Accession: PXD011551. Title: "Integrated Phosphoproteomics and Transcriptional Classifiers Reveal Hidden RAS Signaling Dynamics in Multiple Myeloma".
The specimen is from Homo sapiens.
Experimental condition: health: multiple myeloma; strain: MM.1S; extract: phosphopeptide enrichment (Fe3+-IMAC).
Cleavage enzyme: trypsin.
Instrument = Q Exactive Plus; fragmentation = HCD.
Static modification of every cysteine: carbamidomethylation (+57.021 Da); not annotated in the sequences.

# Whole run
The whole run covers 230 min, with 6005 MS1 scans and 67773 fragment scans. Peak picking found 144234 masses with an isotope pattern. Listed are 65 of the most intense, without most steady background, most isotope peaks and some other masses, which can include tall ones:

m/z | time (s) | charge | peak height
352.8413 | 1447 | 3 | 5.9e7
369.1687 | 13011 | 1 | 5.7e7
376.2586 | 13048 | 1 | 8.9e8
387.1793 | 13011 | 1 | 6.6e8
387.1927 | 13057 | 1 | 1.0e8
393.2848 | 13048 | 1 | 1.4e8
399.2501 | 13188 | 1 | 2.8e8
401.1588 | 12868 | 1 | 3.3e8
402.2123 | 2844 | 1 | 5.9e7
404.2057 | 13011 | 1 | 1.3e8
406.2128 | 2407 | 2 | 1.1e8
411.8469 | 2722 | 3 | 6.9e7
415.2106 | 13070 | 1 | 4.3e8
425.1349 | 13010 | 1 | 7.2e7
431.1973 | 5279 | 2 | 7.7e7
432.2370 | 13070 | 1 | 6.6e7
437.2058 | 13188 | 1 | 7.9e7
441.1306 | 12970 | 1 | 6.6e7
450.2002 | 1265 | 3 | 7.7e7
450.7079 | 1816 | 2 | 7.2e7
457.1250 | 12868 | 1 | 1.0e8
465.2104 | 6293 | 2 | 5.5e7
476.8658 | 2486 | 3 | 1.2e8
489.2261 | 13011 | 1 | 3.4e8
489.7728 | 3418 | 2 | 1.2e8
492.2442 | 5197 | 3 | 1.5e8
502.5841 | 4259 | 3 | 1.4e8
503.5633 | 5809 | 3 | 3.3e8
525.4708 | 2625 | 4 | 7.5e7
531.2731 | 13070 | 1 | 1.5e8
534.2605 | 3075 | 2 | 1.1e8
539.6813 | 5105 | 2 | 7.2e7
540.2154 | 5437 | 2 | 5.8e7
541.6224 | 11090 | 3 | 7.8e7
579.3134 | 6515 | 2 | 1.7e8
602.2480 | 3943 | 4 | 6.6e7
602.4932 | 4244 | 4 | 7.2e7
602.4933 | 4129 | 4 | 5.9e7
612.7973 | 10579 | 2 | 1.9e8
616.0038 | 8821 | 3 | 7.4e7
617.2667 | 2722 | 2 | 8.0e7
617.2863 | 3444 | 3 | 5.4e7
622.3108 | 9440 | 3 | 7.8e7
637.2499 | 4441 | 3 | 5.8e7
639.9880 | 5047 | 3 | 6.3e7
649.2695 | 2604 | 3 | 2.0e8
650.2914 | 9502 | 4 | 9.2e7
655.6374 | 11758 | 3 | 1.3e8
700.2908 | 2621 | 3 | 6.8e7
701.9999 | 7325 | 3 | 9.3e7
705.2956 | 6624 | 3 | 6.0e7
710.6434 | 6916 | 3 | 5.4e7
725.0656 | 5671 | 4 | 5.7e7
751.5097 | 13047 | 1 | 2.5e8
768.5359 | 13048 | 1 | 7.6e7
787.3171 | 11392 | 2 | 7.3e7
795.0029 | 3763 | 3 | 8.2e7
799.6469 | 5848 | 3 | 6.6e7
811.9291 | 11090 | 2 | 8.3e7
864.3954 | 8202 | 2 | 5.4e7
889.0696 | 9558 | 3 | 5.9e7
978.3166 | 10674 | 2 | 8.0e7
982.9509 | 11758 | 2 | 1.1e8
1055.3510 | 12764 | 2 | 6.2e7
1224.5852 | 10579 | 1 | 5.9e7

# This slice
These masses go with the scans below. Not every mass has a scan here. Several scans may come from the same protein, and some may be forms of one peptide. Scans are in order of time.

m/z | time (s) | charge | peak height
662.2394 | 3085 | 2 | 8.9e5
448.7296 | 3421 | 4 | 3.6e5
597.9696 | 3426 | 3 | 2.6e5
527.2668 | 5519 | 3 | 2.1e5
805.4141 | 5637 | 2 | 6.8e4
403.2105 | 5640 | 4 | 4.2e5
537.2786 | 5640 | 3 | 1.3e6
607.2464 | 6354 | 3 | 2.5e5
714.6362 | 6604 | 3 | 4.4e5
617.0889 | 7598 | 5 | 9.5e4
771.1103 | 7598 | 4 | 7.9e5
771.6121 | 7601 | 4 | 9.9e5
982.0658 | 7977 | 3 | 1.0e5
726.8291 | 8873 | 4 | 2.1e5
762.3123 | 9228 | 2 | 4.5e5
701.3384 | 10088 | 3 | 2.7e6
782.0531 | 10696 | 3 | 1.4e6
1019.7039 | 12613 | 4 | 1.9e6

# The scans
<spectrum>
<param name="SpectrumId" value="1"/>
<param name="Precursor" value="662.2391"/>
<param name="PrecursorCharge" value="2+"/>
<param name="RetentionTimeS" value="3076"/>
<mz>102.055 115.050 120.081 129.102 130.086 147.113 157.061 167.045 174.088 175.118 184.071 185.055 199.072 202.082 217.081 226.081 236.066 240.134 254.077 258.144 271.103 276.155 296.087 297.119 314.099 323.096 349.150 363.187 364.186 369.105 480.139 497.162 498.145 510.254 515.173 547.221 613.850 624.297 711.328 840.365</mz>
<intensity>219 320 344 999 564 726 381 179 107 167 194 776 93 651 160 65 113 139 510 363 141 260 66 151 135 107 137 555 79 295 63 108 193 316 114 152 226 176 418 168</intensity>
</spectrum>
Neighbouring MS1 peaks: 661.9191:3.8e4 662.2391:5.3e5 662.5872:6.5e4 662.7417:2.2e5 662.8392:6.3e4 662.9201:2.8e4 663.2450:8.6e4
Top candidate: SNS[Phospho]DESNFSEK
Conf.: very likely
Alternatives: none close
Protein: B-cell lymphoma/leukemia 10 (BCL10, O95999)
Fragment matches: 102.06 -> immonium E; 120.08 -> immonium F; 129.10 -> y1-H2O+; 130.09 -> y1-NH3+; 147.11 -> y1+; 174.09 -> a2+; 184.07 -> b2-H2O+; 185.06 -> b2-NH3+; 199.07 -> internal-ES-H2O; 202.08 -> b2+; 217.08 -> internal-ES; 258.14 -> y2-H2O+; 271.10 -> b3-H3PO4+; 276.16 -> y2+; 349.15 -> internal-SNF; 363.19 -> y3+; 510.25 -> y4+; 515.17 -> b5-H3PO4+; 624.30 -> y5+; 711.33 -> y6+; 840.37 -> y7+

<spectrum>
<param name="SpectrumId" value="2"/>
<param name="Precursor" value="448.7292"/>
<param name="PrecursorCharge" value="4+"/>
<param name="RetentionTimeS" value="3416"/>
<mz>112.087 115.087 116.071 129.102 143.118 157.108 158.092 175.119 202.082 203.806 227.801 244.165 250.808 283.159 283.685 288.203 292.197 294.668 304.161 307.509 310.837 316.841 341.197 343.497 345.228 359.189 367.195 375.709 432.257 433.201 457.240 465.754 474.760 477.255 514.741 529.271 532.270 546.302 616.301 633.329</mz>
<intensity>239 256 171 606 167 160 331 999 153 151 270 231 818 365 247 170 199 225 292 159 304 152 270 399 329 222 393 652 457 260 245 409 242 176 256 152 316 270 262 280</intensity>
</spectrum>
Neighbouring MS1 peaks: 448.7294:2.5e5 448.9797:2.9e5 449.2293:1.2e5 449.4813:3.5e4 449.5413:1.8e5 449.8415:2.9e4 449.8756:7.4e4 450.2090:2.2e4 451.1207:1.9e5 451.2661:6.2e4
Top candidate: RRPRDS[Phospho]PTLSNSGIR
Conf.: near certain
Alternatives: none close
Protein: Endoplasmic reticulum transmembrane helix translocase (ATP13A1, Q9HD20)
Fragment matches: 112.09 -> immonium R-NH3; 157.11 -> b2++; 158.09 -> y1-NH3+; 175.12 -> y1+; 202.08 -> internal-SN; 227.80 -> b5+++; 283.69 -> b4++; 288.20 -> y2+; 341.20 -> b5++; 345.23 -> y3+; 375.71 -> b6-H3PO4++; 432.26 -> y4+; 474.76 -> b8-H3PO4++; 514.74 -> b8-H2O++; 529.27 -> y5-NH3+; 546.30 -> y5+; 616.30 -> y6-NH3+; 633.33 -> y6+

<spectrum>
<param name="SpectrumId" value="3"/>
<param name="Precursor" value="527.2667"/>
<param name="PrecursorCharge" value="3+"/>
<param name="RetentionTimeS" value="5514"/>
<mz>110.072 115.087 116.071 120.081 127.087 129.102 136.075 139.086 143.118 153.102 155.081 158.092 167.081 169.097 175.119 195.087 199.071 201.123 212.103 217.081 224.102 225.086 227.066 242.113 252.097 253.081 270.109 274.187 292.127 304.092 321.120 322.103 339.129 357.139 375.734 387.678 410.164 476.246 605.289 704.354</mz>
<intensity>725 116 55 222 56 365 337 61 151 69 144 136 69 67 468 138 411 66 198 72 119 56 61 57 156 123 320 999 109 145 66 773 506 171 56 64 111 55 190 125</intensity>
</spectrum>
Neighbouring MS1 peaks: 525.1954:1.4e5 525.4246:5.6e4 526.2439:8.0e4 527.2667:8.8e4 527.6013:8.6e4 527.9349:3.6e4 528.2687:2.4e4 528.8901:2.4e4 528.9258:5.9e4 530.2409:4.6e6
Top candidate: KKNLS[Phospho]PGAVESDVR
Conf.: very likely
Alternatives: none close
Protein: Coatomer subunit alpha (COPA, P53621)
Fragment matches: 129.10 -> b2++; 158.09 -> y1-NH3+; 175.12 -> y1+; 274.19 -> y2+; 476.25 -> y4+; 605.29 -> y5+; 704.35 -> y6+

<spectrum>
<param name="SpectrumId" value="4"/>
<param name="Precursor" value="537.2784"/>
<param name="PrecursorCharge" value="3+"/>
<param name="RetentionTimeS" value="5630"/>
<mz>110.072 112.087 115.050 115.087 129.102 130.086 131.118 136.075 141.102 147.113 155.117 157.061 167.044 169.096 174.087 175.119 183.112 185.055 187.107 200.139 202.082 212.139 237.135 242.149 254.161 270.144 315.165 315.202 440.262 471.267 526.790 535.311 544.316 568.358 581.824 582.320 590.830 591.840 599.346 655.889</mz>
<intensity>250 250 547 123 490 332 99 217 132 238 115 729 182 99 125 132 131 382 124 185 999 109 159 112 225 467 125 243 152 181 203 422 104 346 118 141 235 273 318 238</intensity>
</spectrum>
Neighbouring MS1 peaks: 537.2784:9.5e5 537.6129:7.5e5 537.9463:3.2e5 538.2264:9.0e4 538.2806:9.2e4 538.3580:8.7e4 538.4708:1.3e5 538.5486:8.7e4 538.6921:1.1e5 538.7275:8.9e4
Top candidate: SNIQYRS[Phospho]LPRPAK
Conf.: near certain
Alternatives: none close
Protein: Neuron navigator 1 (NAV1, Q8NEY1)
Fragment matches: 112.09 -> immonium R-NH3; 129.10 -> y1-H2O+; 130.09 -> y1-NH3+; 136.08 -> immonium Y; 147.11 -> y1+; 174.09 -> a2+; 185.06 -> b2-NH3+; 200.14 -> y2-H2O+; 202.08 -> b2+; 315.17 -> b3+; 315.20 -> y3+; 535.31 -> y9-H3PO4++; 568.36 -> y5+; 599.35 -> y10-H3PO4++; 655.89 -> y11-H3PO4++

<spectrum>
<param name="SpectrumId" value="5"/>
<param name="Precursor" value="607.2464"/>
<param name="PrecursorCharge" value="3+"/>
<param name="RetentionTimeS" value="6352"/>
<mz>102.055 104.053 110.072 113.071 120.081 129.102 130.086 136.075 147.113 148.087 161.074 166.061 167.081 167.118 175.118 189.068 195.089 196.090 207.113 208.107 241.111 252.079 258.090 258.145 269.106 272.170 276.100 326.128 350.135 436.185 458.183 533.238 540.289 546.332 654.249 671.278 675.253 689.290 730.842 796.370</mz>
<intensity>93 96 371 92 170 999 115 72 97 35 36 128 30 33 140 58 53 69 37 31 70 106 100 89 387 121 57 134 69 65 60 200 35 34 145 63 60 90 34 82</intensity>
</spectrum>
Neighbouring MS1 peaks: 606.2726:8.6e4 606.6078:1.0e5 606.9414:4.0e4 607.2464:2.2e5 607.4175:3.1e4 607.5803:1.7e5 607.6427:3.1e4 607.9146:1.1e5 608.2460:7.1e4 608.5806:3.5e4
Top candidate: MHGMSFDVKSS[Phospho]PCEK
Conf.: likely
Alternatives: MHGMSFDVKS[Phospho]SPCEK (long shot)
Same sequence; the site is what is uncertain.
Protein: DNA excision repair protein ERCC-5 (ERCC5, P28715)
Fragment matches, taking the likeliest candidate: 102.06 -> immonium E; 104.05 -> immonium M; 110.07 -> immonium H; 120.08 -> immonium F; 129.10 -> y1-H2O+; 130.09 -> y1-NH3+; 147.11 -> y1+; 161.07 -> internal-GM-CO; 189.07 -> internal-GM; 195.09 -> internal-HG; 241.11 -> a2+; 258.09 -> internal-PC; 258.15 -> y2-H2O+; 269.11 -> b2+; 276.10 -> internal-GMS; 326.13 -> b3+; 350.14 -> internal-SFD; 436.19 -> y3+; 458.18 -> y7++; 533.24 -> y4+; 689.29 -> y6-H3PO4+

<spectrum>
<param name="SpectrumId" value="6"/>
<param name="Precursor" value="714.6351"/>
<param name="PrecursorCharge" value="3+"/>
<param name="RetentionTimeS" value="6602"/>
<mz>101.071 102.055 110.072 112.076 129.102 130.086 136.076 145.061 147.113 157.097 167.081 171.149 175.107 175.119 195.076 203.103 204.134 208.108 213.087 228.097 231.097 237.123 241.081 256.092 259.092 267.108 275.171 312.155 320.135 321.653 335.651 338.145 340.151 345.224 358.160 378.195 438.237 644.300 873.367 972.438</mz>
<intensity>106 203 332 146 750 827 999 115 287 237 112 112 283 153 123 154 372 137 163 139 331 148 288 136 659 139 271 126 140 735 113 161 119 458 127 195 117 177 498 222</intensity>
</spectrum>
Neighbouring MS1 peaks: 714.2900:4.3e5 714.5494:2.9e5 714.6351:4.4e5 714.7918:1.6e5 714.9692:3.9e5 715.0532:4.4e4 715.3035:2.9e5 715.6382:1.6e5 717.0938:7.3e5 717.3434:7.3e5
Top candidate: TTYDS[Phospho]AEEENKENLYAGK
Conf.: toss-up
Alternatives: TTY[Phospho]DSAEEENKENLYAGK (long shot)
Same sequence; the site is what is uncertain.
Protein: Claspin (CLSPN, Q9HAW4), if the peptide is right
Fragment matches, taking the likeliest candidate: 102.06 -> immonium E; 129.10 -> y1-H2O+; 130.09 -> y1-NH3+; 136.08 -> immonium Y; 147.11 -> y1+; 175.11 -> a2+; 203.10 -> b2+; 204.13 -> y2+; 275.17 -> y3+; 438.24 -> y4+

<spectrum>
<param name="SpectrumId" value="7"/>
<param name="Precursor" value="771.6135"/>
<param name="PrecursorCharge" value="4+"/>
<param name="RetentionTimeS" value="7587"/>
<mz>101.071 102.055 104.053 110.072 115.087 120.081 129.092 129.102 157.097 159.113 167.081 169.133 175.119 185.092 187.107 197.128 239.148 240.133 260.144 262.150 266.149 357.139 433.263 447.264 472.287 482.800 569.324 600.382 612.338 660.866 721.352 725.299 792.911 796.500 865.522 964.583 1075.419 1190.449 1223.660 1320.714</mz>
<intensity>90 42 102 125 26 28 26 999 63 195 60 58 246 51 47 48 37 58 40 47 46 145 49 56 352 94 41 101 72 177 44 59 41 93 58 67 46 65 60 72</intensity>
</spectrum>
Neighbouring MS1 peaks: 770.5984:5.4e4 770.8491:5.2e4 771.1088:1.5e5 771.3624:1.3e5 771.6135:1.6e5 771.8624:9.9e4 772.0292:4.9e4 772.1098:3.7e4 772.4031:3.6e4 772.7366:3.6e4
Top candidate: MKDNEEREQSSDLTPSGDVS[Phospho]PVKPLSR via the M+2 peak
Conf.: very likely
Alternatives: none close
Protein: Microprocessor complex subunit DGCR8 (DGCR8, Q8WYQ5)
Fragment matches: 101.07 -> immonium Q; 102.06 -> immonium E; 104.05 -> immonium M; 157.10 -> internal-PS-CO; 167.08 -> internal-PS-H2O; 169.13 -> internal-PV-CO; 175.12 -> y1+; 185.09 -> internal-PS; 197.13 -> internal-PV; 260.14 -> b2+; 262.15 -> y2+; 357.14 -> internal-PSGD; 433.26 -> y8-H3PO4++; 472.29 -> y4+; 482.80 -> y9-H3PO4++; 600.38 -> y5+; 612.34 -> y12-H3PO4++; 660.87 -> y13-H3PO4++; 725.30 -> b12++; 796.50 -> y7+; 865.52 -> y8-H3PO4+; 964.58 -> y9-H3PO4+; 1223.66 -> y12-H3PO4+; 1320.71 -> y13-H3PO4+

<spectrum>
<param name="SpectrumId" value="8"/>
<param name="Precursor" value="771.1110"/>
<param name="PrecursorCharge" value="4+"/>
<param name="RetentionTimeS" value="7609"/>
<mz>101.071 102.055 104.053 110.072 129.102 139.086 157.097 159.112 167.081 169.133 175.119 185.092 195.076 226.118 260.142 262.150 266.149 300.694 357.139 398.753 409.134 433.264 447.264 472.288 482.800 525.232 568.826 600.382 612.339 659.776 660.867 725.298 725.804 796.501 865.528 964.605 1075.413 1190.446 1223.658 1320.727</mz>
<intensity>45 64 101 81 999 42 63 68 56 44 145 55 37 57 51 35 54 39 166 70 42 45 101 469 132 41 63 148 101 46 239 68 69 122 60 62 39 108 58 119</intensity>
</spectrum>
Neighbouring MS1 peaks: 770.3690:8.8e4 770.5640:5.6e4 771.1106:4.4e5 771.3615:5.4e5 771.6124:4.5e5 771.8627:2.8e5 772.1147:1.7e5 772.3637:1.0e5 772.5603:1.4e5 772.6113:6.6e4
Top candidate: MKDNEEREQSSDLTPSGDVS[Phospho]PVKPLSR
Conf.: very likely
Alternatives: none close
Protein: Microprocessor complex subunit DGCR8 (DGCR8, Q8WYQ5)
Fragment matches: 101.07 -> immonium Q; 102.06 -> immonium E; 104.05 -> immonium M; 157.10 -> internal-PS-CO; 167.08 -> internal-PS-H2O; 175.12 -> y1+; 185.09 -> internal-PS; 260.14 -> b2+; 262.15 -> y2+; 300.69 -> y5++; 357.14 -> internal-PSGD; 398.75 -> y7++; 433.26 -> y8-H3PO4++; 472.29 -> y4+; 482.80 -> y9-H3PO4++; 568.83 -> y11-H3PO4++; 600.38 -> y5+; 612.34 -> y12-H3PO4++; 660.87 -> y13-H3PO4++; 725.30 -> b12++; 725.80 -> b12++ isotope; 796.50 -> y7+; 865.53 -> y8-H3PO4+; 1320.73 -> y13-H3PO4+

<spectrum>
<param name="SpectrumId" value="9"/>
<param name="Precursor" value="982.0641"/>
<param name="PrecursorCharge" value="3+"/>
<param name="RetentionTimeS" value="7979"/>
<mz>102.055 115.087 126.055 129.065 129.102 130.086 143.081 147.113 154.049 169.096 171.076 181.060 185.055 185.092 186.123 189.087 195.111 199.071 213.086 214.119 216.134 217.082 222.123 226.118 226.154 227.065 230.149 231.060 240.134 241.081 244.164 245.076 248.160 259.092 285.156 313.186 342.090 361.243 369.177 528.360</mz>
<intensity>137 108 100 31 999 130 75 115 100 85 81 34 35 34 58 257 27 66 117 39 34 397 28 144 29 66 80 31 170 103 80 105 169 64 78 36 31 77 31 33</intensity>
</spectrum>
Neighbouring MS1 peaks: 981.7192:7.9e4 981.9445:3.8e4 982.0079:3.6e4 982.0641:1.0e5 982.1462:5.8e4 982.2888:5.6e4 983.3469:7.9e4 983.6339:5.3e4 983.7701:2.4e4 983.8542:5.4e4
Top candidate: SETDENSGKQPSKLDEDDS[Phospho]CS[Phospho]LLTK via the M+1 peak
Conf.: long shot
Alternatives: SETDENSGKQPS[Phospho]KLDEDDS[Phospho]CSLLTK via the M+1 peak (long shot); SET[Phospho]DENSGKQPSKLDEDDS[Phospho]CSLLTK via the M+1 peak (long shot); SETDENS[Phospho]GKQPSKLDEDDS[Phospho]CSLLTK via the M+1 peak (long shot)
Same sequence; the site is what is uncertain.
Protein: Claspin (CLSPN, Q9HAW4), if the peptide is right
Fragment matches, taking the likeliest candidate: 102.06 -> immonium E; 129.10 -> y1-H2O+; 130.09 -> y1-NH3+; 147.11 -> y1+; 189.09 -> a2+; 199.07 -> b2-H2O+; 217.08 -> b2+; 230.15 -> y2-H2O+; 248.16 -> y2+; 313.19 -> internal-PSK; 361.24 -> y3+

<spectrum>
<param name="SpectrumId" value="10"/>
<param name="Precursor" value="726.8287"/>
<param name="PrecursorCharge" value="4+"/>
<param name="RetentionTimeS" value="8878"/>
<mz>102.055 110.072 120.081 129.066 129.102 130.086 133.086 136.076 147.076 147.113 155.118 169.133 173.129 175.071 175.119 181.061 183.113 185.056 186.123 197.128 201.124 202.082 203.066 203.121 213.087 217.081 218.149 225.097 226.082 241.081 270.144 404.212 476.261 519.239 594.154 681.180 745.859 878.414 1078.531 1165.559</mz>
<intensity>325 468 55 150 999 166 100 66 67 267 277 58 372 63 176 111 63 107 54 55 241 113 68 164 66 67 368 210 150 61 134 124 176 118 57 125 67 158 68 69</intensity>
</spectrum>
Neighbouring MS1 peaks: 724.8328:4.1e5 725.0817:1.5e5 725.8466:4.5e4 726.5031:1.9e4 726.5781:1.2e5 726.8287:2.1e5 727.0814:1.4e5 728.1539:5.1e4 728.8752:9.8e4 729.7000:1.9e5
Top candidate: QNS[Phospho]SDSISSLNSITSHSSIGSSKDADAK via the M+1 peak
Conf.: long shot
Alternatives: QNSS[Phospho]DSISSLNSITSHSSIGSSKDADAK via the M+1 peak (long shot); QNSSDS[Phospho]ISSLNSITSHSSIGSSKDADAK via the M+1 peak (long shot); QNSSDSIS[Phospho]SLNSITSHSSIGSSKDADAK via the M+1 peak (long shot)
Same sequence; the site is what is uncertain.
Protein: Neuron navigator 1 (NAV1, Q8NEY1), if the peptide is right
Fragment matches, taking the likeliest candidate: 110.07 -> immonium H; 129.10 -> y1-H2O+; 130.09 -> y1-NH3+; 147.08 -> internal-SS-CO; 147.11 -> y1+; 175.07 -> internal-SS; 185.06 -> internal-SD-H2O; 201.12 -> y2-NH3+; 202.08 -> internal-NS; 203.07 -> internal-SD; 218.15 -> y2+; 225.10 -> b2-H2O+; 226.08 -> b2-NH3+; 404.21 -> y4+; 519.24 -> y5+; 594.15 -> b5-H2O+; 681.18 -> b6-H2O+; 745.86 -> y15++; 878.41 -> y9+; 1078.53 -> y11+; 1165.56 -> y12+

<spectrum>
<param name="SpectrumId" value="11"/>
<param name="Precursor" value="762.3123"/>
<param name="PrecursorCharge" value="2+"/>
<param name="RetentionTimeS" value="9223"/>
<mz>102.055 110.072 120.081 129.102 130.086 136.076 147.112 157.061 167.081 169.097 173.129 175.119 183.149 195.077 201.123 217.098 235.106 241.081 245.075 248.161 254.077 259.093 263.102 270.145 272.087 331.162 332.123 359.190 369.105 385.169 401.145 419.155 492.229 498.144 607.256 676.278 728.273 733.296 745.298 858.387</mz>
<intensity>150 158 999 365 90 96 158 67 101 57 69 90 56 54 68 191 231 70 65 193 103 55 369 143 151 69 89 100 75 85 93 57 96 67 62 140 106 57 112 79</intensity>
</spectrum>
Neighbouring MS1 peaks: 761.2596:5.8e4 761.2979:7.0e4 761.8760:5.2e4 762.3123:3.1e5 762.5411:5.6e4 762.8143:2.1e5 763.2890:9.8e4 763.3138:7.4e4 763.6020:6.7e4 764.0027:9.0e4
Top candidate: FDSSLLSS[Phospho]DDETK
Conf.: likely
Alternatives: FDSSLLS[Phospho]SDDETK (long shot)
Same sequence; the site is what is uncertain.
Protein: DNA excision repair protein ERCC-5 (ERCC5, P28715)
Fragment matches, taking the likeliest candidate: 102.06 -> immonium E; 120.08 -> immonium F; 129.10 -> y1-H2O+; 130.09 -> y1-NH3+; 147.11 -> y1+; 173.13 -> internal-SL-CO; 201.12 -> internal-SL; 235.11 -> a2+; 245.08 -> internal-DE; 248.16 -> y2+; 263.10 -> b2+; 332.12 -> b3-H2O+; 359.19 -> y3-H2O+; 419.16 -> b4-H2O+; 492.23 -> y4+; 607.26 -> y5+; 676.28 -> y6-H3PO4+

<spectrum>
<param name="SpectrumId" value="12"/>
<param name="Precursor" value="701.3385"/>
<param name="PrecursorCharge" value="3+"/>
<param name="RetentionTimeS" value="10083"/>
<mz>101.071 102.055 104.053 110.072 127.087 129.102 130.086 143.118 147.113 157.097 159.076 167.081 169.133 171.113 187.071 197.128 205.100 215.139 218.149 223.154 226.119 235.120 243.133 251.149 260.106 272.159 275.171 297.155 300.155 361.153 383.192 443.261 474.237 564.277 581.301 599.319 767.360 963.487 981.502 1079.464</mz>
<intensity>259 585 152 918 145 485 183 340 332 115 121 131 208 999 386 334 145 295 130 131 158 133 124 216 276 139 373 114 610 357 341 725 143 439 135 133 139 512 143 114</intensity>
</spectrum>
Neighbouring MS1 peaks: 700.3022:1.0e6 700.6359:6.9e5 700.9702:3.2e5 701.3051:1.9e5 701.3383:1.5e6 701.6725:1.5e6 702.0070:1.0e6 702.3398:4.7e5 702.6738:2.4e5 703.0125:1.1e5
Top candidate: LGELTMQLHPVADSS[Phospho]PAGAK
Conf.: toss-up
Alternatives: LGELTMQLHPVADS[Phospho]SPAGAK (long shot)
Same sequence; the site is what is uncertain.
Protein: BPTF-associated chromatin complex component 1 (BACC1, Q8IXM2)
Fragment matches, taking the likeliest candidate: 101.07 -> immonium Q; 102.06 -> immonium E; 104.05 -> immonium M; 110.07 -> immonium H; 129.10 -> y1-H2O+; 130.09 -> y1-NH3+; 143.12 -> a2+; 147.11 -> y1+; 159.08 -> internal-GE-CO; 169.13 -> internal-PV-CO; 171.11 -> b2+; 187.07 -> internal-GE; 197.13 -> internal-PV; 215.14 -> internal-LT; 218.15 -> y2+; 223.15 -> internal-LH-CO; 226.12 -> internal-PAG; 235.12 -> internal-HP; 243.13 -> internal-EL; 251.15 -> internal-LH; 260.11 -> internal-MQ; 272.16 -> a3+; 275.17 -> y3+; 297.16 -> internal-PAGA; 300.16 -> b3+; 361.15 -> internal-TMQ; 383.19 -> internal-PVAD; 443.26 -> y5+; 474.24 -> internal-LTMQ; 599.32 -> y7-H3PO4+; 981.50 -> y11-H3PO4+

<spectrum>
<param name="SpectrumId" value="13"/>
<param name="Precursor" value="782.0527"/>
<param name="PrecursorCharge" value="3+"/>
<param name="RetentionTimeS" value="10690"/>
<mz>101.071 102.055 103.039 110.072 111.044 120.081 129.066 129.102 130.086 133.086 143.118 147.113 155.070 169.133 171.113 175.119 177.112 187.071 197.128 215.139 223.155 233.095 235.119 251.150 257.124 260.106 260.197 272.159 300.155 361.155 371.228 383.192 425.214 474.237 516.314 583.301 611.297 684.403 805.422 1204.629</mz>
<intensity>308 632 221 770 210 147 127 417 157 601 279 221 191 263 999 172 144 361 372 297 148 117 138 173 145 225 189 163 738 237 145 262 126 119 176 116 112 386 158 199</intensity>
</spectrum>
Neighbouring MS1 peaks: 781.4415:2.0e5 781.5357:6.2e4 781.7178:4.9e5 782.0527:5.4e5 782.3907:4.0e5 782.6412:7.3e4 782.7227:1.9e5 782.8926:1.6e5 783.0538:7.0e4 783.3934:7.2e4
Top candidate: LGELTMQLHPVADSS[Phospho]PAGAQIK via the M+1 peak
Conf.: toss-up
Alternatives: LGELTMQLHPVADS[Phospho]SPAGAQIK via the M+1 peak (long shot)
Same sequence; the site is what is uncertain.
Protein: a variant or close relative of BPTF-associated chromatin complex component 1 (BACC1, Q8IXM2)
Fragment matches, taking the likeliest candidate: 101.07 -> immonium Q; 102.06 -> immonium E; 110.07 -> immonium H; 129.10 -> y1-H2O+; 130.09 -> y1-NH3+; 143.12 -> a2+; 147.11 -> y1+; 171.11 -> b2+; 257.12 -> internal-GAQ; 260.20 -> y2+; 272.16 -> a3+; 300.16 -> b3+; 361.16 -> internal-TMQ; 371.23 -> y3-NH3+; 383.19 -> internal-PVAD; 425.21 -> internal-PAGAQ; 474.24 -> internal-LTMQ; 516.31 -> y5+; 684.40 -> y7+

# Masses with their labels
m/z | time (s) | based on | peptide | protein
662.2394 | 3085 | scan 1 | SNS[Phospho]DESNFSEK | BCL10
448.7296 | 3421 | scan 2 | RRPRDS[Phospho]PTLSNSGIR | ATP13A1
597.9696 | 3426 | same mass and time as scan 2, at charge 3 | RRPRDS[Phospho]PTLSNSGIR | ATP13A1
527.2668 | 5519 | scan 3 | KKNLS[Phospho]PGAVESDVR | COPA
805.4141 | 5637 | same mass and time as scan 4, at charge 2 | SNIQYRS[Phospho]LPRPAK | NAV1
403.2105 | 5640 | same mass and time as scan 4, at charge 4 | SNIQYRS[Phospho]LPRPAK | NAV1
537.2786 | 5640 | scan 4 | SNIQYRS[Phospho]LPRPAK | NAV1
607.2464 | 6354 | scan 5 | MHGMSFDVKSS[Phospho]PCEK (site uncertain) | ERCC5
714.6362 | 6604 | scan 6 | TTYDS[Phospho]AEEENKENLYAGK (uncertain) | CLSPN, if the peptide is right
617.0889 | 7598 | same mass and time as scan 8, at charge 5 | MKDNEEREQSSDLTPSGDVS[Phospho]PVKPLSR | DGCR8
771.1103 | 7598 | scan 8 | MKDNEEREQSSDLTPSGDVS[Phospho]PVKPLSR | DGCR8
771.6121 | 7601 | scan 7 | MKDNEEREQSSDLTPSGDVS[Phospho]PVKPLSR via the M+2 peak | DGCR8
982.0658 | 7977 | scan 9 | SETDENSGKQPSKLDEDDS[Phospho]CS[Phospho]LLTK via the M+1 peak (only a guess) | CLSPN, if the peptide is right
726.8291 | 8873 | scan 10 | QNS[Phospho]SDSISSLNSITSHSSIGSSKDADAK via the M+1 peak (only a guess) | NAV1, if the peptide is right
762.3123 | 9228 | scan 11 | FDSSLLSS[Phospho]DDETK (site uncertain) | ERCC5
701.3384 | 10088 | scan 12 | LGELTMQLHPVADSS[Phospho]PAGAK (site uncertain) | BACC1
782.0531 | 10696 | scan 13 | LGELTMQLHPVADSS[Phospho]PAGAQIK via the M+1 peak (site uncertain) | a variant or close relative of BACC1
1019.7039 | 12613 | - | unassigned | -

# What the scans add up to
- Scans 5 and 11: 2 peptides of DNA excision repair protein ERCC-5 (ERCC5, P28715). These scans cover residues 314-328 and 556-568 of its 1186 residues.
- Scans 12 and 13: 2 peptides of BPTF-associated chromatin complex component 1 (BACC1, Q8IXM2) or of its close relatives.